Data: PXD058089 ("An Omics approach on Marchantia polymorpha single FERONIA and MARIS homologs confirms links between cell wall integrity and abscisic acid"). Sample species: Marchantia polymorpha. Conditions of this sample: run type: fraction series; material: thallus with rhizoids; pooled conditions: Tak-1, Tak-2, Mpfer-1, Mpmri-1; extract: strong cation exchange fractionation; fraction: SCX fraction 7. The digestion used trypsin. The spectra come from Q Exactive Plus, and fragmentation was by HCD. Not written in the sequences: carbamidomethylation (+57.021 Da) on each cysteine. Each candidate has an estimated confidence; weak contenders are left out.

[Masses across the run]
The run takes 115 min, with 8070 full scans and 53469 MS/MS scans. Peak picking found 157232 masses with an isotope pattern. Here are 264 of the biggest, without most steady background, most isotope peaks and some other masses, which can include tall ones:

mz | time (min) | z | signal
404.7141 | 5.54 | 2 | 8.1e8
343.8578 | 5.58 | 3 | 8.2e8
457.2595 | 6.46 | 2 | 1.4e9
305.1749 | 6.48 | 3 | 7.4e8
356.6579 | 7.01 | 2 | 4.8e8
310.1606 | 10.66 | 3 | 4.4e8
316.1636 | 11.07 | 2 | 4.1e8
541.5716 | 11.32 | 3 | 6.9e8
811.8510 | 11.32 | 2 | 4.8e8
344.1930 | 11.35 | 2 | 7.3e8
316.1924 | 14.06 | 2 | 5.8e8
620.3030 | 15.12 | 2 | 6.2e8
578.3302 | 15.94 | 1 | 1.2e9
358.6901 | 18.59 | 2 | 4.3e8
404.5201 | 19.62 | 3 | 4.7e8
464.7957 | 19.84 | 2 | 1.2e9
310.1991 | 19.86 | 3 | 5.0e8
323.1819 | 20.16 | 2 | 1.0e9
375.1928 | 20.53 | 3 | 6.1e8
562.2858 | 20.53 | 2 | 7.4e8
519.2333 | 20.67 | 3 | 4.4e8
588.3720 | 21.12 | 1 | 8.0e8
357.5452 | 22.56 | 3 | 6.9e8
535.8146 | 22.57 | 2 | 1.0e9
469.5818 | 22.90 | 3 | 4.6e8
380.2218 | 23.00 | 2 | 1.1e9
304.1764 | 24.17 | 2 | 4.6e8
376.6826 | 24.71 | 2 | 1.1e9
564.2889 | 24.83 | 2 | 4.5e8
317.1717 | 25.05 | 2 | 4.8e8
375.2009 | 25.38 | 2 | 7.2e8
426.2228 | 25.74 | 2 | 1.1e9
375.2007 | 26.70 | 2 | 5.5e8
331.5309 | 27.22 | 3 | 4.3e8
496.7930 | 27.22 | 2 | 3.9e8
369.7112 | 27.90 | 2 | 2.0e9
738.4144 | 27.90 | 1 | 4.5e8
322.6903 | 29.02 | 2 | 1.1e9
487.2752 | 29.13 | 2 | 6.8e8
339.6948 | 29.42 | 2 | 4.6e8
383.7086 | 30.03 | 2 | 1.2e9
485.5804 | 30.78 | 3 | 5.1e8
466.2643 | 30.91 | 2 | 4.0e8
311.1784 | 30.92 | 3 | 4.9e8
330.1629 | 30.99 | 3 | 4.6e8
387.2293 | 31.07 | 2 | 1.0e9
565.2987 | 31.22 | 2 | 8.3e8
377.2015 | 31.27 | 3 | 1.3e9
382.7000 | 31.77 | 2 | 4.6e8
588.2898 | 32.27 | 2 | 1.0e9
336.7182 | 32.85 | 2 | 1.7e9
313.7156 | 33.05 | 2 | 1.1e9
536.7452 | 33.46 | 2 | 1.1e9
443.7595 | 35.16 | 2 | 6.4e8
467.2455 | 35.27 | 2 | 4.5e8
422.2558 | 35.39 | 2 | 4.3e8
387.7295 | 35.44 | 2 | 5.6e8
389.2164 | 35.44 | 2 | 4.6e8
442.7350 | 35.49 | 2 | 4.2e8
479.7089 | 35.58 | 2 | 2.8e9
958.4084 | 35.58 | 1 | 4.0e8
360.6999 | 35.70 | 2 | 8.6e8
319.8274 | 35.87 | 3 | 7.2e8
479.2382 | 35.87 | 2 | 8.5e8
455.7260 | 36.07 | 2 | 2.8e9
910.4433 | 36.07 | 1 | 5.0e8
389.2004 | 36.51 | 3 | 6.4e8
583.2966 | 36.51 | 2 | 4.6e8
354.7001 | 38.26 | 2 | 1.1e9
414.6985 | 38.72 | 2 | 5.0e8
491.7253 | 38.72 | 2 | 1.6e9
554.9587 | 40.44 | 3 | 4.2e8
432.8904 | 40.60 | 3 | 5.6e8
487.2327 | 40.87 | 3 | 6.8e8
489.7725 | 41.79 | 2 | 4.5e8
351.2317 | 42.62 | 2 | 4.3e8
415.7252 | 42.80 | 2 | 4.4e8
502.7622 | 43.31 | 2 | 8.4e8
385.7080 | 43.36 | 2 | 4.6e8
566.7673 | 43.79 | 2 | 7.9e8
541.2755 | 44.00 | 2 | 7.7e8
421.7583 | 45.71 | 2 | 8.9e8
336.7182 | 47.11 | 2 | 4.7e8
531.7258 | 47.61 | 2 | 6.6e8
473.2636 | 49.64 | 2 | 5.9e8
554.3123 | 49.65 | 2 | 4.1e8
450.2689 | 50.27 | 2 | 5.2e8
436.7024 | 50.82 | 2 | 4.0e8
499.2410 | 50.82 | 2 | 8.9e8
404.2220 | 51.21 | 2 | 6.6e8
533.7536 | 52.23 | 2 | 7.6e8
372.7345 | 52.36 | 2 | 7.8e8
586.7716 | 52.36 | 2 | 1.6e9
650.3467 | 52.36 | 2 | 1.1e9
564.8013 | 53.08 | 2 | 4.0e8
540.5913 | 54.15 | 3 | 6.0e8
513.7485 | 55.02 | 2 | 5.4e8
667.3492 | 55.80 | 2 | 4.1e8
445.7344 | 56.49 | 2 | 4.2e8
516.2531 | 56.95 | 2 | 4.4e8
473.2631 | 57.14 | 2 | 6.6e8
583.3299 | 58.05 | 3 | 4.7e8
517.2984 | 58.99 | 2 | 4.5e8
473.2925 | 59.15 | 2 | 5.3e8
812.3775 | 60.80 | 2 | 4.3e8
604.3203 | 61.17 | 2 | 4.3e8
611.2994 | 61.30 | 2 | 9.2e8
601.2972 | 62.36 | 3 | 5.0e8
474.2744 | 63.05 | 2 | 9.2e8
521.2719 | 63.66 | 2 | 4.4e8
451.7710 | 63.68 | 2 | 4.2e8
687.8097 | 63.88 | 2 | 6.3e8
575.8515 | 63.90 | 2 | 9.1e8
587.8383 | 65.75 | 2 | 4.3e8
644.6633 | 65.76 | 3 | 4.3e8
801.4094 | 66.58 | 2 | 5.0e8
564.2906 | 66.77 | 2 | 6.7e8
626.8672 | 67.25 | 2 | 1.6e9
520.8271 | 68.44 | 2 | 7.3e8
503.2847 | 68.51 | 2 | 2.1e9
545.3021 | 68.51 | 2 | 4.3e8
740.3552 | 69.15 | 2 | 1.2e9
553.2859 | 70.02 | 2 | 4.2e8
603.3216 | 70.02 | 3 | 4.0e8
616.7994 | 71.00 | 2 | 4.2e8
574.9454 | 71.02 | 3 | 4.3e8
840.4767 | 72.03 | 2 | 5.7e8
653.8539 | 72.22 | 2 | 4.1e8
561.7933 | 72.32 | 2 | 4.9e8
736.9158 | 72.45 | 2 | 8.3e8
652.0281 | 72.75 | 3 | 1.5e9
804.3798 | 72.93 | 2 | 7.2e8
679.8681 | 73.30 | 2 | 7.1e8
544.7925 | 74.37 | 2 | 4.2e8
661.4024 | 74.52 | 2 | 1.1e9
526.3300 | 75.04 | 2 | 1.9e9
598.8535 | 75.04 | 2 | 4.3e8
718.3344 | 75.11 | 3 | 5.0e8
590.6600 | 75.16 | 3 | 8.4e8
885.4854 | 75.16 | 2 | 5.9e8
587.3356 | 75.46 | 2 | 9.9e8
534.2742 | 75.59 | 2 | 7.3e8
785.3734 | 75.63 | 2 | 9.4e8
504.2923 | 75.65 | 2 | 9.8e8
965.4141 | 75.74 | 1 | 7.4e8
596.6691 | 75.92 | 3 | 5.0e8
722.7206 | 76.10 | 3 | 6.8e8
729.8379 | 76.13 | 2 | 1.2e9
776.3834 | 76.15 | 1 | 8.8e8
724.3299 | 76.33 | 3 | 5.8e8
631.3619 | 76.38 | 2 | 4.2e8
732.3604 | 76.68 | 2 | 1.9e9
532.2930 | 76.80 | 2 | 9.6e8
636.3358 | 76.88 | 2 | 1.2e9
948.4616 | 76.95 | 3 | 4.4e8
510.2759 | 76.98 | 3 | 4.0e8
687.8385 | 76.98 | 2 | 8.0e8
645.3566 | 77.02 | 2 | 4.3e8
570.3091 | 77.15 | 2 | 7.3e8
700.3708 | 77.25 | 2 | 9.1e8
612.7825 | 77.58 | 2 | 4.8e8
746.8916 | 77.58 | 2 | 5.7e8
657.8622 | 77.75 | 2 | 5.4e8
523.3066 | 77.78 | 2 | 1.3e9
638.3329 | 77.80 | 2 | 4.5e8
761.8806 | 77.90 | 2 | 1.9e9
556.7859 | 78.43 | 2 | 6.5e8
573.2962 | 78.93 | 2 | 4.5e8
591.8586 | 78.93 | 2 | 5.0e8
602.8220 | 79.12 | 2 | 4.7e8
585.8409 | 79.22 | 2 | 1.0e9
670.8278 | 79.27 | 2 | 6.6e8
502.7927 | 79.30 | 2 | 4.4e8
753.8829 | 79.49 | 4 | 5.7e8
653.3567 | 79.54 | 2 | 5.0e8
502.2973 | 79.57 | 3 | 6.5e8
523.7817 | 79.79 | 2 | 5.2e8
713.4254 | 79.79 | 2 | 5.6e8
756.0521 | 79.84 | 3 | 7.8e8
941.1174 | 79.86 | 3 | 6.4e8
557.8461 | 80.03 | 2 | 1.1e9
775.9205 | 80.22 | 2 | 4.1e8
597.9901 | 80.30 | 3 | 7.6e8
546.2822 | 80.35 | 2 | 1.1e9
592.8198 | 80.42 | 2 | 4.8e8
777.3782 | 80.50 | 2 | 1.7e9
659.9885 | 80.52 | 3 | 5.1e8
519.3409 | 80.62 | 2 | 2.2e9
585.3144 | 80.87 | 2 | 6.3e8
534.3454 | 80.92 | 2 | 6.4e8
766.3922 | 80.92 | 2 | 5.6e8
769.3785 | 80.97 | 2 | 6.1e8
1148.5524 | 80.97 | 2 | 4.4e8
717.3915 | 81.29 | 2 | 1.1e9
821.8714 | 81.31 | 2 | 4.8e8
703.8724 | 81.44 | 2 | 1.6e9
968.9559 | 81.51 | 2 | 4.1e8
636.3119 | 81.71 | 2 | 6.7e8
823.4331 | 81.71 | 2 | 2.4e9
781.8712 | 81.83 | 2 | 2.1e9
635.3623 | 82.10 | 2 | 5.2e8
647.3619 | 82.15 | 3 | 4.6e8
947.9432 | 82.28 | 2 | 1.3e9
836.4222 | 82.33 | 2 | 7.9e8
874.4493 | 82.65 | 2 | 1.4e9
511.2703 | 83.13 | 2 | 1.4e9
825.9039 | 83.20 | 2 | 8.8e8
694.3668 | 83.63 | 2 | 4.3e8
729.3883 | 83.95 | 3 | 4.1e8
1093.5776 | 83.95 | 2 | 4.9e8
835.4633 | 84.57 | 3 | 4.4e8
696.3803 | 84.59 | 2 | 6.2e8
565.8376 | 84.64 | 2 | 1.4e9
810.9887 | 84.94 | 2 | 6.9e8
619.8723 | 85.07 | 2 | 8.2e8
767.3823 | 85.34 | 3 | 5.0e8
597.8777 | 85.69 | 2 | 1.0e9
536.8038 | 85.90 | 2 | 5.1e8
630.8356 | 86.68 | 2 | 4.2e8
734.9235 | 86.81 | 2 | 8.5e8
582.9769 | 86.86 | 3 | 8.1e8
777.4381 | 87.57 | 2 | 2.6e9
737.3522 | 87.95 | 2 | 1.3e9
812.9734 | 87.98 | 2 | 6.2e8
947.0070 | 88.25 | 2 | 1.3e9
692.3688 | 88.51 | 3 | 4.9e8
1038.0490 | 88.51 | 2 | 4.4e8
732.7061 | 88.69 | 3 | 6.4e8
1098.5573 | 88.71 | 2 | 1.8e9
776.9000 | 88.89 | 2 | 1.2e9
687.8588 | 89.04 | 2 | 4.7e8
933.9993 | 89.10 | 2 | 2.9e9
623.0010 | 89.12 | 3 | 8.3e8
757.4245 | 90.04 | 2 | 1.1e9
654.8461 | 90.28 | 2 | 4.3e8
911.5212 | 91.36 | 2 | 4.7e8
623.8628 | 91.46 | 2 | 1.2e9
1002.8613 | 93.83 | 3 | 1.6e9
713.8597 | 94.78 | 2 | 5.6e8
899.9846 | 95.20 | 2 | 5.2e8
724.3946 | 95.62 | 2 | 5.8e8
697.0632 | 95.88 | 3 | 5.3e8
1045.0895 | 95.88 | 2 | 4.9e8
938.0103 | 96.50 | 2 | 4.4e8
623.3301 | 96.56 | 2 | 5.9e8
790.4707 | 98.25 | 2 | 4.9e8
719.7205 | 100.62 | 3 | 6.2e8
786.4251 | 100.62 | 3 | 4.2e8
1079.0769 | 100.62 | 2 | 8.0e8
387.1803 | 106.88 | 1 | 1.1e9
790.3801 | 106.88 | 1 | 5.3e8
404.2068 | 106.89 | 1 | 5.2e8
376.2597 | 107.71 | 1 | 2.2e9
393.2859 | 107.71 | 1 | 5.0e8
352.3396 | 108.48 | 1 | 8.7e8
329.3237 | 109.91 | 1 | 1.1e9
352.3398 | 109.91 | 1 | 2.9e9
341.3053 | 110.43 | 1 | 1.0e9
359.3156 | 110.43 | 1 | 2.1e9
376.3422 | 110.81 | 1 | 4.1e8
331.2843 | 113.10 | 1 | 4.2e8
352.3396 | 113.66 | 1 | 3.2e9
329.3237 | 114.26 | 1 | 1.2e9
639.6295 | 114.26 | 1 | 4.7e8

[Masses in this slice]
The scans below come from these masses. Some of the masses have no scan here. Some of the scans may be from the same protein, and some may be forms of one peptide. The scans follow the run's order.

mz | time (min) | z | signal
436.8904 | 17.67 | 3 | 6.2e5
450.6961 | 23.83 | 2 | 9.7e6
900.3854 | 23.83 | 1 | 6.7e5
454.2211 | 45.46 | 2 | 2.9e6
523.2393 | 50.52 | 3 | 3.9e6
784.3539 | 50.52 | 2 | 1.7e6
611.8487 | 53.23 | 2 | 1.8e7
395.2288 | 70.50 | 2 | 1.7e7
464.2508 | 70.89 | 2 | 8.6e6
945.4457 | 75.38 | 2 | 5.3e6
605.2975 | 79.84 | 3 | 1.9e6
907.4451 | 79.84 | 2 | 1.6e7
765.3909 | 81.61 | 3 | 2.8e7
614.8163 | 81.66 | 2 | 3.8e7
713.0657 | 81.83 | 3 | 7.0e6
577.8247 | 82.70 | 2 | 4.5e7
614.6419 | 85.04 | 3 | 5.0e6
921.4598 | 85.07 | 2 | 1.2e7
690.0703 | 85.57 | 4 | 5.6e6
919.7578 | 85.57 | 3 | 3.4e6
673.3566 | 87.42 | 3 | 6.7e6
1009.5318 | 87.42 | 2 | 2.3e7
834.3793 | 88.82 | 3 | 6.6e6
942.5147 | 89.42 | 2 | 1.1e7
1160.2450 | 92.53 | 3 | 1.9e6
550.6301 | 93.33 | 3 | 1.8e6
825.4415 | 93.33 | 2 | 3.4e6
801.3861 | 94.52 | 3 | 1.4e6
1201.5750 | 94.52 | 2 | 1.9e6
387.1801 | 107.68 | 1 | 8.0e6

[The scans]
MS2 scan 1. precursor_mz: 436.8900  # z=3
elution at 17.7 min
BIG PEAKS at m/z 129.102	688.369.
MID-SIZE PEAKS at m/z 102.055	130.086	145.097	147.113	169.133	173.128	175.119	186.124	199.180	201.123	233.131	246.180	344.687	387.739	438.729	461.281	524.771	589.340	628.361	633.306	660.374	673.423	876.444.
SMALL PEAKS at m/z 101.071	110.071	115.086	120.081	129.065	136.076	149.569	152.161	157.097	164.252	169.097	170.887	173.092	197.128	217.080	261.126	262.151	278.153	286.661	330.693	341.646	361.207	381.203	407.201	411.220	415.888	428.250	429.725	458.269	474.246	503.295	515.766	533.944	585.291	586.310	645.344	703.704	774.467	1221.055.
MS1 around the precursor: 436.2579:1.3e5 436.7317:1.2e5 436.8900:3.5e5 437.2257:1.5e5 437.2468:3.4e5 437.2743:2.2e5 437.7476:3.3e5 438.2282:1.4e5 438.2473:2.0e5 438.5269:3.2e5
Potential peptides:
* M(+15.99)LTASEAQSAKR [99%]
Fragment assignments:
175.119: y1
461.281: y4
589.340: y5
660.374: y6
330.693: y6^2+
876.444: y8
438.729: y8^2+
474.246: y9^2+
524.771: y10^2+
261.126: b2
286.661: y5-NH3^2+
429.725: y8-H2O^2+
515.766: y10-H2O^2+
197.128: b2-CH4SO
233.131: a2
101.071: Imm-Q
102.055: Imm-E

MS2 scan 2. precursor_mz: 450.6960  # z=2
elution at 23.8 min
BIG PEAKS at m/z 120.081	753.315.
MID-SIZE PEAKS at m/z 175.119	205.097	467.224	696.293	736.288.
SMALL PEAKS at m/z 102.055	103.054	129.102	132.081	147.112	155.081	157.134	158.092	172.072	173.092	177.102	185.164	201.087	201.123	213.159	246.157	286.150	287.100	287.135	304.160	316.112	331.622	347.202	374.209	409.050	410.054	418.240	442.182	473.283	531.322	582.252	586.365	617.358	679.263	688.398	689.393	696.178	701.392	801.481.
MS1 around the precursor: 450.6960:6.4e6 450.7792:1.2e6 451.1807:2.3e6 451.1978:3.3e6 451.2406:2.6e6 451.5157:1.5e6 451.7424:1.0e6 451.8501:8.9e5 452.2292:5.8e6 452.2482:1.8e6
Potential peptides:
* FGNDYER [99%]
Fragment assignments:
175.119: y1
304.160: y2
467.224: y3
582.252: y4
696.293: y5
753.315: y6
205.097: b2
158.092: y1-NH3
286.150: y2-H2O
287.135: y2-NH3
679.263: y5-NH3
736.288: y6-NH3
177.102: a2
442.182: precursor-NH3^2+
172.072: internal GN
287.100: internal GND
102.055: Imm-E
120.081: Imm-F

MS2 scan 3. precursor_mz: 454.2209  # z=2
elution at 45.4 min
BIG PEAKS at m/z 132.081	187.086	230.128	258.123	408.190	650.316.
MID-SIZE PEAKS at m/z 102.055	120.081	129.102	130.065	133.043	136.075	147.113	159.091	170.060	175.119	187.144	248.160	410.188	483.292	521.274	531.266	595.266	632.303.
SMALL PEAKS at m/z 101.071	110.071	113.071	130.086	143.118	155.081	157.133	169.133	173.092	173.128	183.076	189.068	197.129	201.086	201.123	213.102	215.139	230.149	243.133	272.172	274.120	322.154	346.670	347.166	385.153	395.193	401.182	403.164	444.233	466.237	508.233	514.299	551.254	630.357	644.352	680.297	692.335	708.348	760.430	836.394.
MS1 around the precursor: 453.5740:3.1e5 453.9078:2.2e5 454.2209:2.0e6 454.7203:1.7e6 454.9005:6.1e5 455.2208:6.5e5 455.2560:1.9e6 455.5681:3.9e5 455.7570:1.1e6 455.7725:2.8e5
Potential peptides:
* AWEICTK [99%]
Fragment assignments:
147.113: y1
248.160: y2
408.190: y3
521.274: y4
650.316: y5
836.394: y6
258.123: b2
129.102: y1-H2O
130.086: y1-NH3
230.149: y2-H2O
632.303: y5-H2O
410.188: y6-NH3^2+
230.128: a2
215.139: internal EI-CO
243.133: internal EI
274.120: internal IC
385.153: internal EIC-H2O
403.164: internal EIC
102.055: Imm-E
133.043: Imm-C(cam)
159.091: Imm-W

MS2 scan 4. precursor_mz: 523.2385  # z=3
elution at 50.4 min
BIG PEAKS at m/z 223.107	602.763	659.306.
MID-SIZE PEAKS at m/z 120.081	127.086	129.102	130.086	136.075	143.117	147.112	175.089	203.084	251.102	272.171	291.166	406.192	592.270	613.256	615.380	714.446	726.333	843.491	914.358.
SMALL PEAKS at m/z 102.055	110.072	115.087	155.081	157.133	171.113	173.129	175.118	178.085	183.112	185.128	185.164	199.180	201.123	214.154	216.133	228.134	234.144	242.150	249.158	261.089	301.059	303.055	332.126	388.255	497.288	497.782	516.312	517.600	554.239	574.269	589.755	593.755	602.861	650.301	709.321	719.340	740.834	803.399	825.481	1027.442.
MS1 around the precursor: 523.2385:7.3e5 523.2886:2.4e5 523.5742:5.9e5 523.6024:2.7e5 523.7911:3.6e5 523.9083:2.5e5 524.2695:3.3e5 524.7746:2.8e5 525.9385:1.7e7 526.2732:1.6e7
Potential peptides:
* SYIPRDEDWN(+0.98)GSK [99%]
Fragment assignments:
147.112: y1
234.144: y2
291.166: y3
406.192: y4
592.270: y5
554.239: y9^2+
602.763: y10^2+
659.306: y11^2+
740.834: y12^2+
251.102: b2
129.102: y1-H2O
130.086: y1-NH3
216.133: y2-H2O
593.755: y10-H2O^2+
650.301: y11-H2O^2+
223.107: a2
613.256: internal PRDED
102.055: Imm-E
136.075: Imm-Y

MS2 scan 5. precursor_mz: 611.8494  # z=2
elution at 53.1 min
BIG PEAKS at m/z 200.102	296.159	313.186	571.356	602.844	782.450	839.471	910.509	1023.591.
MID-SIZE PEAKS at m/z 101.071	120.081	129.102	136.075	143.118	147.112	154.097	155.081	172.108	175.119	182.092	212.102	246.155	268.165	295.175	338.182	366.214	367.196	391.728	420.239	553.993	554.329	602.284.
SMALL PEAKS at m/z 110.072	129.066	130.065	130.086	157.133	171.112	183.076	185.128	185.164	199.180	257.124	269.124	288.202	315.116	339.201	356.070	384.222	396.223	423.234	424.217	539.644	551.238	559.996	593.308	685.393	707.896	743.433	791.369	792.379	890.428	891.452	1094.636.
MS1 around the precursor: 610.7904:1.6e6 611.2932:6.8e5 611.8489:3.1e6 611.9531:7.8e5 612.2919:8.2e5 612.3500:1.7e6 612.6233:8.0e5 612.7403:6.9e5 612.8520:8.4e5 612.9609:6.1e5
Potential peptides:
* QALAGPNPSVIR [99%]
Fragment assignments:
175.119: y1
288.202: y2
571.356: y5
685.393: y6
782.450: y7
391.728: y7^2+
839.471: y8
420.239: y8^2+
910.509: y9
1023.591: y10
1094.636: y11
200.102: b2
313.186: b3
384.222: b4
554.329: y5-NH3
182.092: b2-H2O
183.076: b2-NH3
295.175: b3-H2O
296.159: b3-NH3
366.214: b4-H2O
367.196: b4-NH3
423.234: b5-H2O
424.217: b5-NH3
101.071: a1
172.108: a2
602.844: precursor-H2O^2+
129.066: internal AG
155.081: internal GP
157.133: internal AL-CO
185.128: internal AL
212.102: internal PN
269.124: internal GPN
339.201: internal LAGP

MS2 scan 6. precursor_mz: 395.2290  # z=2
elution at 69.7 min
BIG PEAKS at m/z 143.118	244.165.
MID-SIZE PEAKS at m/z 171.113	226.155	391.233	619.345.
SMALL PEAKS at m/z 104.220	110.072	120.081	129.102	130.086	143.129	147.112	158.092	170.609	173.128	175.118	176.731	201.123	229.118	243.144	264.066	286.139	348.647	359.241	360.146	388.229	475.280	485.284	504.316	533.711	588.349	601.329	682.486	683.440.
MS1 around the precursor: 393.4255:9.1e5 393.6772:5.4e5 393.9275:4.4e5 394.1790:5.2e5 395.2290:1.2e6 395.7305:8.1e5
Potential peptides:
* GLDIFPK [99%]
Fragment assignments:
147.112: y1
244.165: y2
391.233: y3
504.316: y4
619.345: y5
171.113: b2
286.139: b3
129.102: y1-H2O
130.086: y1-NH3
226.155: y2-H2O
601.329: y5-H2O
143.118: a2
201.123: internal LD-CO
229.118: internal LD
120.081: Imm-F

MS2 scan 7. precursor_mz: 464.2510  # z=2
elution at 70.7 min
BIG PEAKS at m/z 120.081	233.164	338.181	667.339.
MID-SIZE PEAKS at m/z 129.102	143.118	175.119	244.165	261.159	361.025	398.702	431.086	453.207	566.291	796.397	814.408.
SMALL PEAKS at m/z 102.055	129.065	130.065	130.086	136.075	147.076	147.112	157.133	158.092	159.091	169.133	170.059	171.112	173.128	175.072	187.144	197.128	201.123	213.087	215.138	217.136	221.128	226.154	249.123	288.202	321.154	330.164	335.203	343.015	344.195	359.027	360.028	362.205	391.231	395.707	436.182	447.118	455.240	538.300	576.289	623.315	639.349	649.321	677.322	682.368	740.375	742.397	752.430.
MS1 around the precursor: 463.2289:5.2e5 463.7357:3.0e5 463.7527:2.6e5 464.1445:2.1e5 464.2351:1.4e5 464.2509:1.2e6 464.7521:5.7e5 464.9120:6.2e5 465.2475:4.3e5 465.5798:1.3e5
Potential peptides:
* LFTIDYR [99%]
Fragment assignments:
175.119: y1
338.181: y2
453.207: y3
566.291: y4
667.339: y5
814.408: y6
261.159: b2
362.205: b3
158.092: y1-NH3
321.154: y2-NH3
436.182: y3-NH3
796.397: y6-H2O
398.702: y6-H2O^2+
344.195: b3-H2O
233.164: a2
455.240: precursor-H2O^2+
187.144: internal TI-CO
197.128: internal TI-H2O
215.138: internal TI
221.128: internal FT-CO
249.123: internal FT
330.164: internal TID
120.081: Imm-F
136.075: Imm-Y

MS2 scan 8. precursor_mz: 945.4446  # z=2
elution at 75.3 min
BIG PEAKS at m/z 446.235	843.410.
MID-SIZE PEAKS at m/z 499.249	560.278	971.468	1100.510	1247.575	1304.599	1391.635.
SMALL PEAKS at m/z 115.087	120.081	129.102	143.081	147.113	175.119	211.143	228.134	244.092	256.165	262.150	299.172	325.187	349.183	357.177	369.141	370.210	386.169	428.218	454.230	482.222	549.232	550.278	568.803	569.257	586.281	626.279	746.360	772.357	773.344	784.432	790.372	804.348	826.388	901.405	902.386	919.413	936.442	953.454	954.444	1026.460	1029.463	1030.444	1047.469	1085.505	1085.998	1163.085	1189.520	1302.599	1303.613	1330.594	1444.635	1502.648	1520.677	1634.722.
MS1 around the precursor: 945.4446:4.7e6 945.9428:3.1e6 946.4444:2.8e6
Potential peptides:
* AALNESGFEQPWNPSSR [99%]
Fragment assignments:
175.119: y1
262.150: y2
349.183: y3
446.235: y4
560.278: y5
746.360: y6
843.410: y7
971.468: y8
1100.510: y9
1247.575: y10
1304.599: y11
1391.635: y12
1520.677: y13
1634.722: y14
143.081: b2
256.165: b3
370.210: b4
499.249: b5
586.281: b6
790.372: b8
919.413: b9
1047.469: b10
1330.594: b12
1444.635: b13
826.388: y7-NH3
953.454: y8-H2O
954.444: y8-NH3
482.222: b5-NH3
569.257: b6-NH3
626.279: b7-NH3
772.357: b8-H2O
773.344: b8-NH3
901.405: b9-H2O
902.386: b9-NH3
1029.463: b10-H2O
1030.444: b10-NH3
115.087: a2
936.442: precursor-H2O^2+
228.134: internal LN
244.092: internal NE
299.172: internal ALN
357.177: internal LNE
386.169: internal NPSS
120.081: Imm-F

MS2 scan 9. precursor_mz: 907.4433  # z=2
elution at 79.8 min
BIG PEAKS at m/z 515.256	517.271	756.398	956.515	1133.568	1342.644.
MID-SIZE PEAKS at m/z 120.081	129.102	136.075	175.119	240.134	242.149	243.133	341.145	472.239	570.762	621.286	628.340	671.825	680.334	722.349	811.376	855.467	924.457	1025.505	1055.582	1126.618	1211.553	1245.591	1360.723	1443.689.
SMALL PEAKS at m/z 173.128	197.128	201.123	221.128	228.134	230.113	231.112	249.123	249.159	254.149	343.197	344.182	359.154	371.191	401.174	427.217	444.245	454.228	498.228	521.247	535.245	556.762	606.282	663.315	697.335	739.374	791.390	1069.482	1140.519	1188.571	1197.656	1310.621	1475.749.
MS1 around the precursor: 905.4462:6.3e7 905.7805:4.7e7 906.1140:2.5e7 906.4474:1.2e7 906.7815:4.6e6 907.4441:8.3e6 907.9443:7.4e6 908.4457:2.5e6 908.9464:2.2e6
Potential peptides:
* GALETPGYTLMYPTSGR [99%]
Fragment assignments:
175.119: y1
517.271: y5
680.334: y6
811.376: y7
924.457: y8
1025.505: y9
1188.571: y10
1245.591: y11
1342.644: y12
671.825: y12^2+
1443.689: y13
722.349: y13^2+
242.149: b3
371.191: b4
472.239: b5
454.228: b5-H2O
343.197: a4
444.245: a5
344.182: internal LET
663.315: internal PGYTLM
136.075: Imm-Y

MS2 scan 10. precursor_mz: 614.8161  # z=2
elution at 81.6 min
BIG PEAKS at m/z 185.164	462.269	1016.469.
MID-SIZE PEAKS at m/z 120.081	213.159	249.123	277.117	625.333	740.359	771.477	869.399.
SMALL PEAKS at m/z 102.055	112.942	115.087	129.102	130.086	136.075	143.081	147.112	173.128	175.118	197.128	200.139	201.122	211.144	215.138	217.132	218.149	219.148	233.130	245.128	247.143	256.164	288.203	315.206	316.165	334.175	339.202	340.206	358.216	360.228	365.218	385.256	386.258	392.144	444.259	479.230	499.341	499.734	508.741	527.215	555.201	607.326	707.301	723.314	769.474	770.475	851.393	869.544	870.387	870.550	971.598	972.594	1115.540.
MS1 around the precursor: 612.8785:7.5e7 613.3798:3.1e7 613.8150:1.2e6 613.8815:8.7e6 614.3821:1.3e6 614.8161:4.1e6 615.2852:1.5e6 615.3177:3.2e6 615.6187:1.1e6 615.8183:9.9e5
Potential peptides:
* LVFEDYPFAK [99%]
Fragment assignments:
147.112: y1
218.149: y2
365.218: y3
462.269: y4
625.333: y5
740.359: y6
869.399: y7
1016.469: y8
508.741: y8^2+
1115.540: y9
213.159: b2
360.228: b3
129.102: y1-H2O
130.086: y1-NH3
200.139: y2-H2O
201.122: y2-NH3
444.259: y4-H2O
851.393: y7-H2O
499.734: y8-H2O^2+
185.164: a2
217.132: internal PF-CO
219.148: internal VF-CO
245.128: internal PF
247.143: internal VF
249.123: internal FE-CO
277.117: internal FE
316.165: internal PFA
392.144: internal FED
479.230: internal YPFA
102.055: Imm-E
120.081: Imm-F
136.075: Imm-Y

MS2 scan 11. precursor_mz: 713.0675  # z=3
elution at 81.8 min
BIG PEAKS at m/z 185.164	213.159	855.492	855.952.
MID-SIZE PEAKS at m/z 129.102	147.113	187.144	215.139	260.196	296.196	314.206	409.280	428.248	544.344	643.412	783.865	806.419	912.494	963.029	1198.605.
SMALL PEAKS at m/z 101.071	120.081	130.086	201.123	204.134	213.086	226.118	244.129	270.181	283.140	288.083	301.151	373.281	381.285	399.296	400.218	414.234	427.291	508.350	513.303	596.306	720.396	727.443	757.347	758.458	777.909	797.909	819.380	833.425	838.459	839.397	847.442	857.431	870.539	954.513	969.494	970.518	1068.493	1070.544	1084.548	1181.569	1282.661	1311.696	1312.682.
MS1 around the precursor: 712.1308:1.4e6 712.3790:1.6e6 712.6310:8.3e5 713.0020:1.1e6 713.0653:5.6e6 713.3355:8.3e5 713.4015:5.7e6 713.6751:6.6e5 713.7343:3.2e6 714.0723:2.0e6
Potential peptides:
* LVTIVGDKINNDPDVGNLLK [99%]
Fragment assignments:
147.113: y1
260.196: y2
373.281: y3
187.144: y3^2+
544.344: y5
643.412: y6
855.492: y8
428.248: y8^2+
970.518: y9
1198.605: y11
1311.696: y12
720.396: y13^2+
777.909: y14^2+
806.419: y15^2+
855.952: y16^2+
912.494: y17^2+
213.159: b2
314.206: b3
427.291: b4
129.102: y1-H2O
130.086: y1-NH3
838.459: y8-NH3
1181.569: y11-NH3
797.909: y15-NH3^2+
847.442: y16-NH3^2+
954.513: y18-NH3^2+
296.196: b3-H2O
409.280: b4-H2O
508.350: b5-H2O
185.164: a2
399.296: a4
201.123: internal VT
213.086: internal DP
215.139: internal TI
244.129: internal DK
270.181: internal IVG
301.151: internal GDK
400.218: internal VGDK
414.234: internal GDKI
596.306: internal PDVGNL

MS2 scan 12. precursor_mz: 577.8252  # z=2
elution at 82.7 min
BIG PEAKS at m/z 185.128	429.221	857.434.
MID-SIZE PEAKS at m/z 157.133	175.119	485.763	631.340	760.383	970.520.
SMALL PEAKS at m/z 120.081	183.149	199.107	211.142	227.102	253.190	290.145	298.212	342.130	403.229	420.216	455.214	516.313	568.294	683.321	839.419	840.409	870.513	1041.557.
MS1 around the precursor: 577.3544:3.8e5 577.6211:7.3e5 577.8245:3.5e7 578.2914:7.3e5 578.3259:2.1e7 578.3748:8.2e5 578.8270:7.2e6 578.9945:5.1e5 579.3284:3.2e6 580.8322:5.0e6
Potential peptides:
* IALPEDLLDR [99%]
Fragment assignments:
175.119: y1
290.145: y2
403.229: y3
516.313: y4
631.340: y5
760.383: y6
857.434: y7
429.221: y7^2+
970.520: y8
485.763: y8^2+
1041.557: y9
185.128: b2
298.212: b3
839.419: y7-H2O
840.409: y7-NH3
420.216: y7-H2O^2+
157.133: a2
183.149: internal LP-CO
199.107: internal PE-CO
211.142: internal LP
227.102: internal PE
342.130: internal PED
455.214: internal LPED
568.294: internal PEDLL
683.321: internal PEDLLD

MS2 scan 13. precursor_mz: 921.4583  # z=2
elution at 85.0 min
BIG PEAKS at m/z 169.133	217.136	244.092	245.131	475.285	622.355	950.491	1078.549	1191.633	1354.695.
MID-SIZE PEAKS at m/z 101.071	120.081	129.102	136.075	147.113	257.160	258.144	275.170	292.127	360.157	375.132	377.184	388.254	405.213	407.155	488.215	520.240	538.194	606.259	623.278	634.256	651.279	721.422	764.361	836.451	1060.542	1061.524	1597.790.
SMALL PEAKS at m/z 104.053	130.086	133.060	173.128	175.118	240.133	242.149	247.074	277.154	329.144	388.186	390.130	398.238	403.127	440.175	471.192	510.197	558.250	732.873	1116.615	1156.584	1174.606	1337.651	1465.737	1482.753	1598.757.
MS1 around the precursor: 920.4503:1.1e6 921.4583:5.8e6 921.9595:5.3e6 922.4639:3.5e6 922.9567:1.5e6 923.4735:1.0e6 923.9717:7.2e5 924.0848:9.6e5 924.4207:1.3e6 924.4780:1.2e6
Potential peptides:
* LMDQYLQNDVFSIQK [99%]
Fragment assignments:
147.113: y1
275.170: y2
388.254: y3
475.285: y4
622.355: y5
721.422: y6
836.451: y7
950.491: y8
1078.549: y9
1191.633: y10
1354.695: y11
1482.753: y12
1597.790: y13
245.131: b2
360.157: b3
488.215: b4
651.279: b5
764.361: b6
129.102: y1-H2O
130.086: y1-NH3
257.160: y2-H2O
258.144: y2-NH3
1060.542: y9-H2O
1061.524: y9-NH3
1174.606: y10-NH3
1465.737: y12-NH3
732.873: y12-H2O^2+
471.192: b4-NH3
634.256: b5-NH3
217.136: a2
242.149: internal LQ
244.092: internal DQ
247.074: internal MD
277.154: internal YL
292.127: internal QY
329.144: internal NDV
375.132: internal MDQ
405.213: internal QYL
407.155: internal DQY
520.240: internal DQYL
538.194: internal MDQY
101.071: Imm-Q
104.053: Imm-M
120.081: Imm-F
136.075: Imm-Y

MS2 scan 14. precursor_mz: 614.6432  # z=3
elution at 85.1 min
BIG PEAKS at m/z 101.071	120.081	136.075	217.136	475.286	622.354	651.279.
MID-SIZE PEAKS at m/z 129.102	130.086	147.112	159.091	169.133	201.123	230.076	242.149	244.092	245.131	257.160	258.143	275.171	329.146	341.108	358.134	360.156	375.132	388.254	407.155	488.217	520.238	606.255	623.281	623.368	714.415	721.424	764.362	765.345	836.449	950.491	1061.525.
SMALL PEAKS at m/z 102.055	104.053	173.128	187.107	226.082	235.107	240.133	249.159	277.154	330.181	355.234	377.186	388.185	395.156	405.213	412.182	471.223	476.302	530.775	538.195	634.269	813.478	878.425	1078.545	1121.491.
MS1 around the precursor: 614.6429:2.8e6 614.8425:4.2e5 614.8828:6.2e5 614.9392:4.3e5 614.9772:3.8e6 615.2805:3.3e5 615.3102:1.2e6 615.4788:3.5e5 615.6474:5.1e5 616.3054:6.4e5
Same neutral mass as scan 13, in a different charge state and at about the same time. The peaks in common include scan 13's y2, y3, y4, y5, y6, y7, y8 and y9.
Potential peptides:
* LMDQYLQNDVFSIQK [99%]
Fragment assignments:
147.112: y1
275.171: y2
388.254: y3
475.286: y4
622.354: y5
721.424: y6
836.449: y7
950.491: y8
1078.545: y9
245.131: b2
360.156: b3
488.217: b4
651.279: b5
764.362: b6
1121.491: b9
129.102: y1-H2O
130.086: y1-NH3
257.160: y2-H2O
258.143: y2-NH3
1061.525: y9-NH3
530.775: y9-H2O^2+
217.136: a2
623.281: a5
173.128: internal SI-CO
201.123: internal SI
230.076: internal ND
235.107: internal FS
242.149: internal LQ
244.092: internal DQ
249.159: internal YL-CO
277.154: internal YL
329.146: internal NDV
358.134: internal QND
375.132: internal MDQ
405.213: internal QYL
407.155: internal DQY
520.238: internal DQYL
538.195: internal MDQY
101.071: Imm-Q
104.053: Imm-M
120.081: Imm-F
136.075: Imm-Y

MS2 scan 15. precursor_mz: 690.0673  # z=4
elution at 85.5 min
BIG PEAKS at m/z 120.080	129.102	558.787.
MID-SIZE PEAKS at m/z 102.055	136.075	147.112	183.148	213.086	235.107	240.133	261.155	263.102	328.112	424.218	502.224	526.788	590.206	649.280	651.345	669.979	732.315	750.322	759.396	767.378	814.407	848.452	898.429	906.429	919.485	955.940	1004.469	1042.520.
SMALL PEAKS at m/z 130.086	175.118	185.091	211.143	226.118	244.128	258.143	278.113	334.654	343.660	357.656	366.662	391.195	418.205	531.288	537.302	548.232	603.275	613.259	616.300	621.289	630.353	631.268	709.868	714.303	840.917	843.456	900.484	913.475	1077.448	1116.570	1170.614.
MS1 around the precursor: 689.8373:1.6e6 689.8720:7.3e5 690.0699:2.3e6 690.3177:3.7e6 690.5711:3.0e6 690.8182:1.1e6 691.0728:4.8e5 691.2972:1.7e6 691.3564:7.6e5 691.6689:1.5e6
Potential peptides:
* EKFDETPDDFDTFKEVYNLYNK [99%]
Fragment assignments:
147.112: y1
261.155: y2
424.218: y3
537.302: y4
651.345: y5
814.407: y6
913.475: y7
1042.520: y8
1170.614: y9
709.868: y11^2+
767.378: y12^2+
840.917: y13^2+
898.429: y14^2+
955.940: y15^2+
1004.469: y16^2+
669.979: y16^3+
258.143: b2
649.280: b5
750.322: b6
129.102: y1-H2O
130.086: y1-NH3
244.128: y2-NH3
240.133: b2-H2O
502.224: b4-H2O
631.268: b5-H2O
732.315: b6-H2O
366.662: b6-H2O^2+
102.055: a1
621.289: a5
185.091: internal PD-CO
213.086: internal PD
278.113: internal YN
328.112: internal PDD
391.195: internal KFD
590.206: internal PDDFD
120.080: Imm-F
136.075: Imm-Y
Looks chimeric with: FDPLM(+15.99)EVLNER, 2+, precursor 689.84. Ions: y1 175.118, b2 263.102, y3 418.205, y4 531.288, y5 630.353, y6 759.396, y7 906.429, y9 1116.570

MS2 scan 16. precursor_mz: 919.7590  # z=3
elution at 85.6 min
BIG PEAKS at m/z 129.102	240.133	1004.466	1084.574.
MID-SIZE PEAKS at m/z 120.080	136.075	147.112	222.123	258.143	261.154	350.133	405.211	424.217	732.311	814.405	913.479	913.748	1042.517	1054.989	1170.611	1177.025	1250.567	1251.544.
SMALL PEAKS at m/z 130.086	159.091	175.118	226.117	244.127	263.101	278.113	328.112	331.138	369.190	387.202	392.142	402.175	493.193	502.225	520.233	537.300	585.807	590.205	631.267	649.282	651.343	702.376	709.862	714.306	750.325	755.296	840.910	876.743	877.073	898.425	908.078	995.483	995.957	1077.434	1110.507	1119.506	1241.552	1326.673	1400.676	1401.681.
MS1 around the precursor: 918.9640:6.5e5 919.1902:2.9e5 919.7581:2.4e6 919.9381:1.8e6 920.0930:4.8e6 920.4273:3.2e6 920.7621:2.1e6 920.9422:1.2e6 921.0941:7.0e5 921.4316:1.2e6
The same neutral mass as scan 15, at another charge and at about the same time. Shared peaks include that scan's y6, y7, y8, y9, y11^2+, y13^2+, y14^2+ and y16^2+.
Potential peptides:
* EKFDETPDDFDTFKEVYNLYNK [99%]
Fragment assignments:
147.112: y1
261.154: y2
424.217: y3
537.300: y4
651.343: y5
814.405: y6
913.479: y7
1042.517: y8
1170.611: y9
585.807: y9^2+
709.862: y11^2+
840.910: y13^2+
898.425: y14^2+
1004.466: y16^2+
1054.989: y17^2+
1119.506: y18^2+
1177.025: y19^2+
1250.567: y20^2+
876.743: y21^3+
258.143: b2
405.211: b3
520.233: b4
649.282: b5
750.325: b6
1077.434: b9
129.102: y1-H2O
130.086: y1-NH3
244.127: y2-NH3
995.957: y16-NH3^2+
1110.507: y18-H2O^2+
1241.552: y20-H2O^2+
240.133: b2-H2O
387.202: b3-H2O
502.225: b4-H2O
631.267: b5-H2O
732.311: b6-H2O
913.748: precursor-H2O^3+
263.101: internal FD
278.113: internal YN
328.112: internal PDD
392.142: internal FDE
493.193: internal FDET
590.205: internal PDDFD
120.080: Imm-F
136.075: Imm-Y
877.073: y21^3+ isotope

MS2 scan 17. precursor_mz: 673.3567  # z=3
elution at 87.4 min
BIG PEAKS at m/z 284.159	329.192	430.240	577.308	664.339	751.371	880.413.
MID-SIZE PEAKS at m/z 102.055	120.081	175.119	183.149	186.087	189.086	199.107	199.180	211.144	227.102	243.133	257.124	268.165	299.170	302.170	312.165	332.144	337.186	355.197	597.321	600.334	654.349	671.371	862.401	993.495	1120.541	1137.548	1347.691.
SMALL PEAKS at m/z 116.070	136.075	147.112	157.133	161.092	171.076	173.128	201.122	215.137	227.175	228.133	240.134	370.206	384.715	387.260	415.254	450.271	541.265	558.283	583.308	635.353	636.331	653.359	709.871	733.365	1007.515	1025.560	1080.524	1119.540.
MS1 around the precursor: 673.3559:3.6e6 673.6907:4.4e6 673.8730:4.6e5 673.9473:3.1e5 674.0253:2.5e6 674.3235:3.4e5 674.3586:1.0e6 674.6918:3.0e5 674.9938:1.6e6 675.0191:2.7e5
Potential peptides:
* STLINAAPIGSLESSFTPGR [99%]
Fragment assignments:
175.119: y1
329.192: y3
430.240: y4
577.308: y5
664.339: y6
751.371: y7
880.413: y8
993.495: y9
1080.524: y10
1137.548: y11
1347.691: y13
709.871: y14^2+
189.086: b2
302.170: b3
415.254: b4
600.334: b6
671.371: b7
1025.560: b11
312.165: y3-NH3
733.365: y7-H2O
862.401: y8-H2O
1119.540: y11-H2O
171.076: b2-H2O
284.159: b3-H2O
583.308: b6-NH3
653.359: b7-H2O
654.349: b7-NH3
161.092: a2
387.260: a4
173.128: internal SL-CO
183.149: internal PI-CO
186.087: internal NA
199.107: internal TP
199.180: internal LI-CO
201.122: internal SL
211.144: internal PI
215.137: internal TL
227.175: internal LI
228.133: internal IN
240.134: internal AAP
243.133: internal LE
257.124: internal NAA
268.165: internal PIG
299.170: internal INA
355.197: internal PIGS
370.206: internal INAA
597.321: internal PIGSLE
102.055: Imm-E
120.081: Imm-F

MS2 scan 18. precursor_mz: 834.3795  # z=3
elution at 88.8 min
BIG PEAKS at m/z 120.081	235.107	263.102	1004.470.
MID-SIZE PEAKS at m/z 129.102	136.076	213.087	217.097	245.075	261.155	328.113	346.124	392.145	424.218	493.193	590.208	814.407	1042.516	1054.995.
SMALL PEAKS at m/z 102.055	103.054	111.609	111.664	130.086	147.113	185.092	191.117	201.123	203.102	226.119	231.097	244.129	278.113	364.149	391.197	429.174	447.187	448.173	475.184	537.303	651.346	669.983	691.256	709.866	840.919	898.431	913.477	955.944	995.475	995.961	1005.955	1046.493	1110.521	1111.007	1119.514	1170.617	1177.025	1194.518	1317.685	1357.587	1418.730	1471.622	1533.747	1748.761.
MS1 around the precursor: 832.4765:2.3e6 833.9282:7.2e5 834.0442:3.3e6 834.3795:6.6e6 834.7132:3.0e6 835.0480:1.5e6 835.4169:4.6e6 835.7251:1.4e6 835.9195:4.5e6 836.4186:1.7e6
Potential peptides:
* FDETPDDFDTFKEVYNLYNK at M+1 [99%]
Fragment assignments:
147.113: y1
261.155: y2
424.218: y3
537.303: y4
651.346: y5
814.407: y6
913.477: y7
1042.516: y8
1170.617: y9
1317.685: y10
1418.730: y11
709.866: y11^2+
1533.747: y12
840.919: y13^2+
898.431: y14^2+
955.944: y15^2+
1004.470: y16^2+
1054.995: y17^2+
1119.514: y18^2+
1177.025: y19^2+
263.102: b2
392.145: b3
493.193: b4
129.102: y1-H2O
130.086: y1-NH3
244.129: y2-NH3
995.961: y16-NH3^2+
1111.007: y18-NH3^2+
475.184: b4-H2O
235.107: a2
364.149: a3
185.092: internal PD-CO
203.102: internal ET-CO
213.087: internal PD
231.097: internal ET
245.075: internal DE
278.113: internal YN
328.113: internal PDD
346.124: internal DET
391.197: internal YNL
590.208: internal PDDFD
691.256: internal PDDFDT
102.055: Imm-E
120.081: Imm-F
136.076: Imm-Y

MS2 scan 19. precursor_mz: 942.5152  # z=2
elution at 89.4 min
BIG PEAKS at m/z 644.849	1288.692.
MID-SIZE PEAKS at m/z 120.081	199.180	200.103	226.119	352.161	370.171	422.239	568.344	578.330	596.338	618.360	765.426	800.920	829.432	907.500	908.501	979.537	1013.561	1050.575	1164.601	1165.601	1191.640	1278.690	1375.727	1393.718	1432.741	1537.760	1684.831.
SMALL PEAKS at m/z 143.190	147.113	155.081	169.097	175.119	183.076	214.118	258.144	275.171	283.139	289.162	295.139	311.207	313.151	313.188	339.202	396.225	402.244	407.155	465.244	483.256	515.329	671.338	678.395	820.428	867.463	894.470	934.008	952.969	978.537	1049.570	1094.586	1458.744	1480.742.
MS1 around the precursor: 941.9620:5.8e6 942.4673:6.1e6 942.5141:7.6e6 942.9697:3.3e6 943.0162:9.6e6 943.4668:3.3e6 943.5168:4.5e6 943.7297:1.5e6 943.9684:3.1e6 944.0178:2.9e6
Potential peptides:
* LIGPAGSPPSIEFPVFQK [99%]
Fragment assignments:
147.113: y1
275.171: y2
422.239: y3
618.360: y5
765.426: y6
894.470: y7
1094.586: y9
1191.640: y10
1288.692: y11
644.849: y11^2+
1375.727: y12
1432.741: y13
800.920: y15^2+
829.432: y16^2+
596.338: b7
258.144: y2-NH3
820.428: y16-H2O^2+
578.330: b7-H2O
199.180: a2
568.344: a7
934.008: precursor-NH3^2+
155.081: internal GP
169.097: internal PA
226.119: internal GPA
283.139: internal GPAG
313.151: internal PAGS
339.202: internal IGPA
671.338: internal PPSIEF
120.081: Imm-F

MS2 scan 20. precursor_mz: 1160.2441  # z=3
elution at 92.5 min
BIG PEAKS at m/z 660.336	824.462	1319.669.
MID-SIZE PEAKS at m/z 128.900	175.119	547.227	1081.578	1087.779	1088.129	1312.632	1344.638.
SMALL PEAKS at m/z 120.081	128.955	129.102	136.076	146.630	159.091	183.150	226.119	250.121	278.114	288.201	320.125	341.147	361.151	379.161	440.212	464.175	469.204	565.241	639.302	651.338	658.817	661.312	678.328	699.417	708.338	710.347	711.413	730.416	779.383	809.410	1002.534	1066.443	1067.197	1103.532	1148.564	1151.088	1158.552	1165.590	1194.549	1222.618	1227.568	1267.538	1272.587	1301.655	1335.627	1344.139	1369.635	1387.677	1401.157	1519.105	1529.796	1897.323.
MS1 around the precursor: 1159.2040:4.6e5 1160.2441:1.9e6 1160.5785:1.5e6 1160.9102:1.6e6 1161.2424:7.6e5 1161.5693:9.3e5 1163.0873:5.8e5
Potential peptides:
* NYTWLPNEQVAAVAYDNPIPGYGTNNTINLR [90%]
Fragment assignments:
175.119: y1
288.201: y2
730.416: y6
1002.534: y9
1165.590: y10
1222.618: y11
1319.669: y12
660.336: y12^2+
1529.796: y14
278.114: b2
379.161: b3
565.241: b4
678.328: b5
1387.677: b12
1148.564: y10-NH3
1301.655: y12-H2O
651.338: y12-H2O^2+
1344.139: y25-NH3^2+
361.151: b3-H2O
547.227: b4-H2O
1227.568: b10-H2O
1369.635: b12-H2O
250.121: a2
341.147: internal PNE
440.212: internal DNPI
464.175: internal AYDN
469.204: internal PNEQ
136.076: Imm-Y
159.091: Imm-W

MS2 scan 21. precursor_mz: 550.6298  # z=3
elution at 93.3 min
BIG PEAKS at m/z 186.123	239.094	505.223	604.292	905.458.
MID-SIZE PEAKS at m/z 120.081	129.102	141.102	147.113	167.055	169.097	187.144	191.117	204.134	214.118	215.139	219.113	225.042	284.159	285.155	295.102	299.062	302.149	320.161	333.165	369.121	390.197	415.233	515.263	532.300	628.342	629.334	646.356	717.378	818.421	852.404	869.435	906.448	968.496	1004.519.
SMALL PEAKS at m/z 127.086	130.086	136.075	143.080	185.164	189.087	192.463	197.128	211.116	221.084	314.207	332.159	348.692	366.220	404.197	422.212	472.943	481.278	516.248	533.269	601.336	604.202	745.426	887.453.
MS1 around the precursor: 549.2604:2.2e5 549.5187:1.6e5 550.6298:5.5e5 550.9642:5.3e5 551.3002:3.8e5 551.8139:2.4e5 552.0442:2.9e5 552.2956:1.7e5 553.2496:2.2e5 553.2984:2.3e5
Potential peptides:
* NVAFTLVSTLVDGEGK [99%]
Fragment assignments:
147.113: y1
204.134: y2
390.197: y4
505.223: y5
604.292: y6
717.378: y7
818.421: y8
905.458: y9
1004.519: y10
214.118: b2
285.155: b3
533.269: b5
646.356: b6
745.426: b7
129.102: y1-H2O
130.086: y1-NH3
887.453: y9-H2O
515.263: b5-H2O
516.248: b5-NH3
628.342: b6-H2O
629.334: b6-NH3
186.123: a2
187.144: internal TL-CO
189.087: internal ST
191.117: internal AF-CO
197.128: internal TL-H2O
215.139: internal TL
219.113: internal AF
302.149: internal AFT-H2O
314.207: internal TLV
320.161: internal AFT
120.081: Imm-F

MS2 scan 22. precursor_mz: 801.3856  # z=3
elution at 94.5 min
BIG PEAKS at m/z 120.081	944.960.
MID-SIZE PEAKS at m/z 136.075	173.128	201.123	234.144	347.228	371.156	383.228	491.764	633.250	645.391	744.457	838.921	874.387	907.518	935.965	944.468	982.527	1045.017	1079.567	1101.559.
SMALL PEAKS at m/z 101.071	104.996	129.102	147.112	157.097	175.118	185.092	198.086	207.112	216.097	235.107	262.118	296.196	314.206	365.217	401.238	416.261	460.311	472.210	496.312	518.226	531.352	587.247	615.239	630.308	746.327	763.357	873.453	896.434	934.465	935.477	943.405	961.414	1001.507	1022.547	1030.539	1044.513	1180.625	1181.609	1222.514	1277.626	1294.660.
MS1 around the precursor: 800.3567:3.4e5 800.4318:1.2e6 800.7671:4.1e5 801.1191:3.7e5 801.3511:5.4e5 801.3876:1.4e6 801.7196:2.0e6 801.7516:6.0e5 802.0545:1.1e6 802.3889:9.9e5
Potential peptides:
* PSGEFDLQSFNTGDYVNAILSK [99%]
Fragment assignments:
147.112: y1
234.144: y2
347.228: y3
460.311: y4
531.352: y5
645.391: y6
744.457: y7
907.518: y8
1022.547: y9
1079.567: y10
1180.625: y11
1294.660: y12
185.092: b2
371.156: b4
518.226: b5
633.250: b6
746.327: b7
874.387: b8
961.414: b9
129.102: y1-H2O
1277.626: y12-NH3
934.465: y17-NH3^2+
615.239: b6-H2O
943.405: b9-H2O
157.097: a2
173.128: internal LS-CO
198.086: internal QS-H2O
201.123: internal LS
207.112: internal SF-CO
216.097: internal QS
235.107: internal SF
262.118: internal FN
296.196: internal ILS-H2O
314.206: internal ILS
101.071: Imm-Q
120.081: Imm-F
136.075: Imm-Y

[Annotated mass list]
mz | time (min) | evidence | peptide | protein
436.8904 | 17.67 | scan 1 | M(+15.99)LTASEAQSAKR | Lipoxygenase (A0A176VNA9)
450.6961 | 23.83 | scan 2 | FGNDYER | Alpha-1,4 glucan phosphorylase (A0AAF6BTM7)
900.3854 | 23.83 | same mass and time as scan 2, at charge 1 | FGNDYER | Alpha-1,4 glucan phosphorylase (A0AAF6BTM7)
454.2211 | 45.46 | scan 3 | AWEICTK | Alpha-1,4 glucan phosphorylase (A0AAF6BTM7)
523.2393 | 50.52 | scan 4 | SYIPRDEDWN(+0.98)GSK | Lipoxygenase (A0A176VNA9)
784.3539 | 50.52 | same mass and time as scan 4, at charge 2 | SYIPRDEDWN(+0.98)GSK | Lipoxygenase (A0A176VNA9)
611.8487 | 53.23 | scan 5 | QALAGPNPSVIR | Lipoxygenase (A0A176VNA9)
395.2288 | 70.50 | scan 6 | GLDIFPK | Lipoxygenase (A0A176VNA9)
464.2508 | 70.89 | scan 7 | LFTIDYR | Lipoxygenase (A0A176VNA9)
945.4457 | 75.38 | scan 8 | AALNESGFEQPWNPSSR | Alpha-1,4 glucan phosphorylase (A0AAF6BTM7)
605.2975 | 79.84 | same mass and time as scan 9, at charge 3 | GALETPGYTLMYPTSGR | Lipoxygenase (A0A176VNA9)
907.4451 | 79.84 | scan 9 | GALETPGYTLMYPTSGR | Lipoxygenase (A0A176VNA9)
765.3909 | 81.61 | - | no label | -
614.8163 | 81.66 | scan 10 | LVFEDYPFAK | Lipoxygenase (A0A176VNA9)
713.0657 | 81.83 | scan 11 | LVTIVGDKINNDPDVGNLLK | Alpha-1,4 glucan phosphorylase (A0AAF6BTM7)
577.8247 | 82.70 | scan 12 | IALPEDLLDR | Lipoxygenase (A0A176VNA9)
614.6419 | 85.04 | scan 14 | LMDQYLQNDVFSIQK | Alpha-1,4 glucan phosphorylase (A0AAF6BTM7)
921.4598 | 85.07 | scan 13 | LMDQYLQNDVFSIQK | Alpha-1,4 glucan phosphorylase (A0AAF6BTM7)
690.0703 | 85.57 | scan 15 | EKFDETPDDFDTFKEVYNLYNK | Lipoxygenase (A0A176VNA9)
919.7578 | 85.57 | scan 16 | EKFDETPDDFDTFKEVYNLYNK | Lipoxygenase (A0A176VNA9)
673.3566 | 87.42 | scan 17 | STLINAAPIGSLESSFTPGR | Lipoxygenase (A0A176VNA9)
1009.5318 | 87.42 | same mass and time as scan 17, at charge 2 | STLINAAPIGSLESSFTPGR | Lipoxygenase (A0A176VNA9)
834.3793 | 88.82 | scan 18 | FDETPDDFDTFKEVYNLYNK at M+1 | Lipoxygenase (A0A176VNA9)
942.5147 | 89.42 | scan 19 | LIGPAGSPPSIEFPVFQK | Lipoxygenase (A0A176VNA9)
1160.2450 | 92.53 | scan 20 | NYTWLPNEQVAAVAYDNPIPGYGTNNTINLR | Alpha-1,4 glucan phosphorylase (A0AAF6BTM7)
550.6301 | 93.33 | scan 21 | NVAFTLVSTLVDGEGK | Lipoxygenase (A0A176VNA9)
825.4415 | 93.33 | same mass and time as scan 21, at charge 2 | NVAFTLVSTLVDGEGK | Lipoxygenase (A0A176VNA9)
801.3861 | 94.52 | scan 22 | PSGEFDLQSFNTGDYVNAILSK | Alpha-1,4 glucan phosphorylase (A0AAF6BTM7)
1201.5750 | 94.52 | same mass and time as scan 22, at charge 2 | PSGEFDLQSFNTGDYVNAILSK | Alpha-1,4 glucan phosphorylase (A0AAF6BTM7)
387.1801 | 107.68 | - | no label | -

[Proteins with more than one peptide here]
- Scans 1, 4, 5, 6, 7, 9, 10, 12, 15, 16, 17, 18, 19 and 21: 13 peptides of Lipoxygenase (AXG93_2381s1250, A0A176VNA9). These scans cover residues 111-144, 332-344, 366-394, 455-466, 502-520, 658-677, 696-705, 720-729 and 926-942 of its 955 residues.
- Scans 2, 3, 8, 11, 13, 14, 20 and 22: 7 peptides of Alpha-1,4 glucan phosphorylase (Mp_6g18970, A0AAF6BTM7). These scans cover residues 212-228, 255-269, 455-485, 491-512, 599-605, 653-659 and 860-879 of its 1068 residues.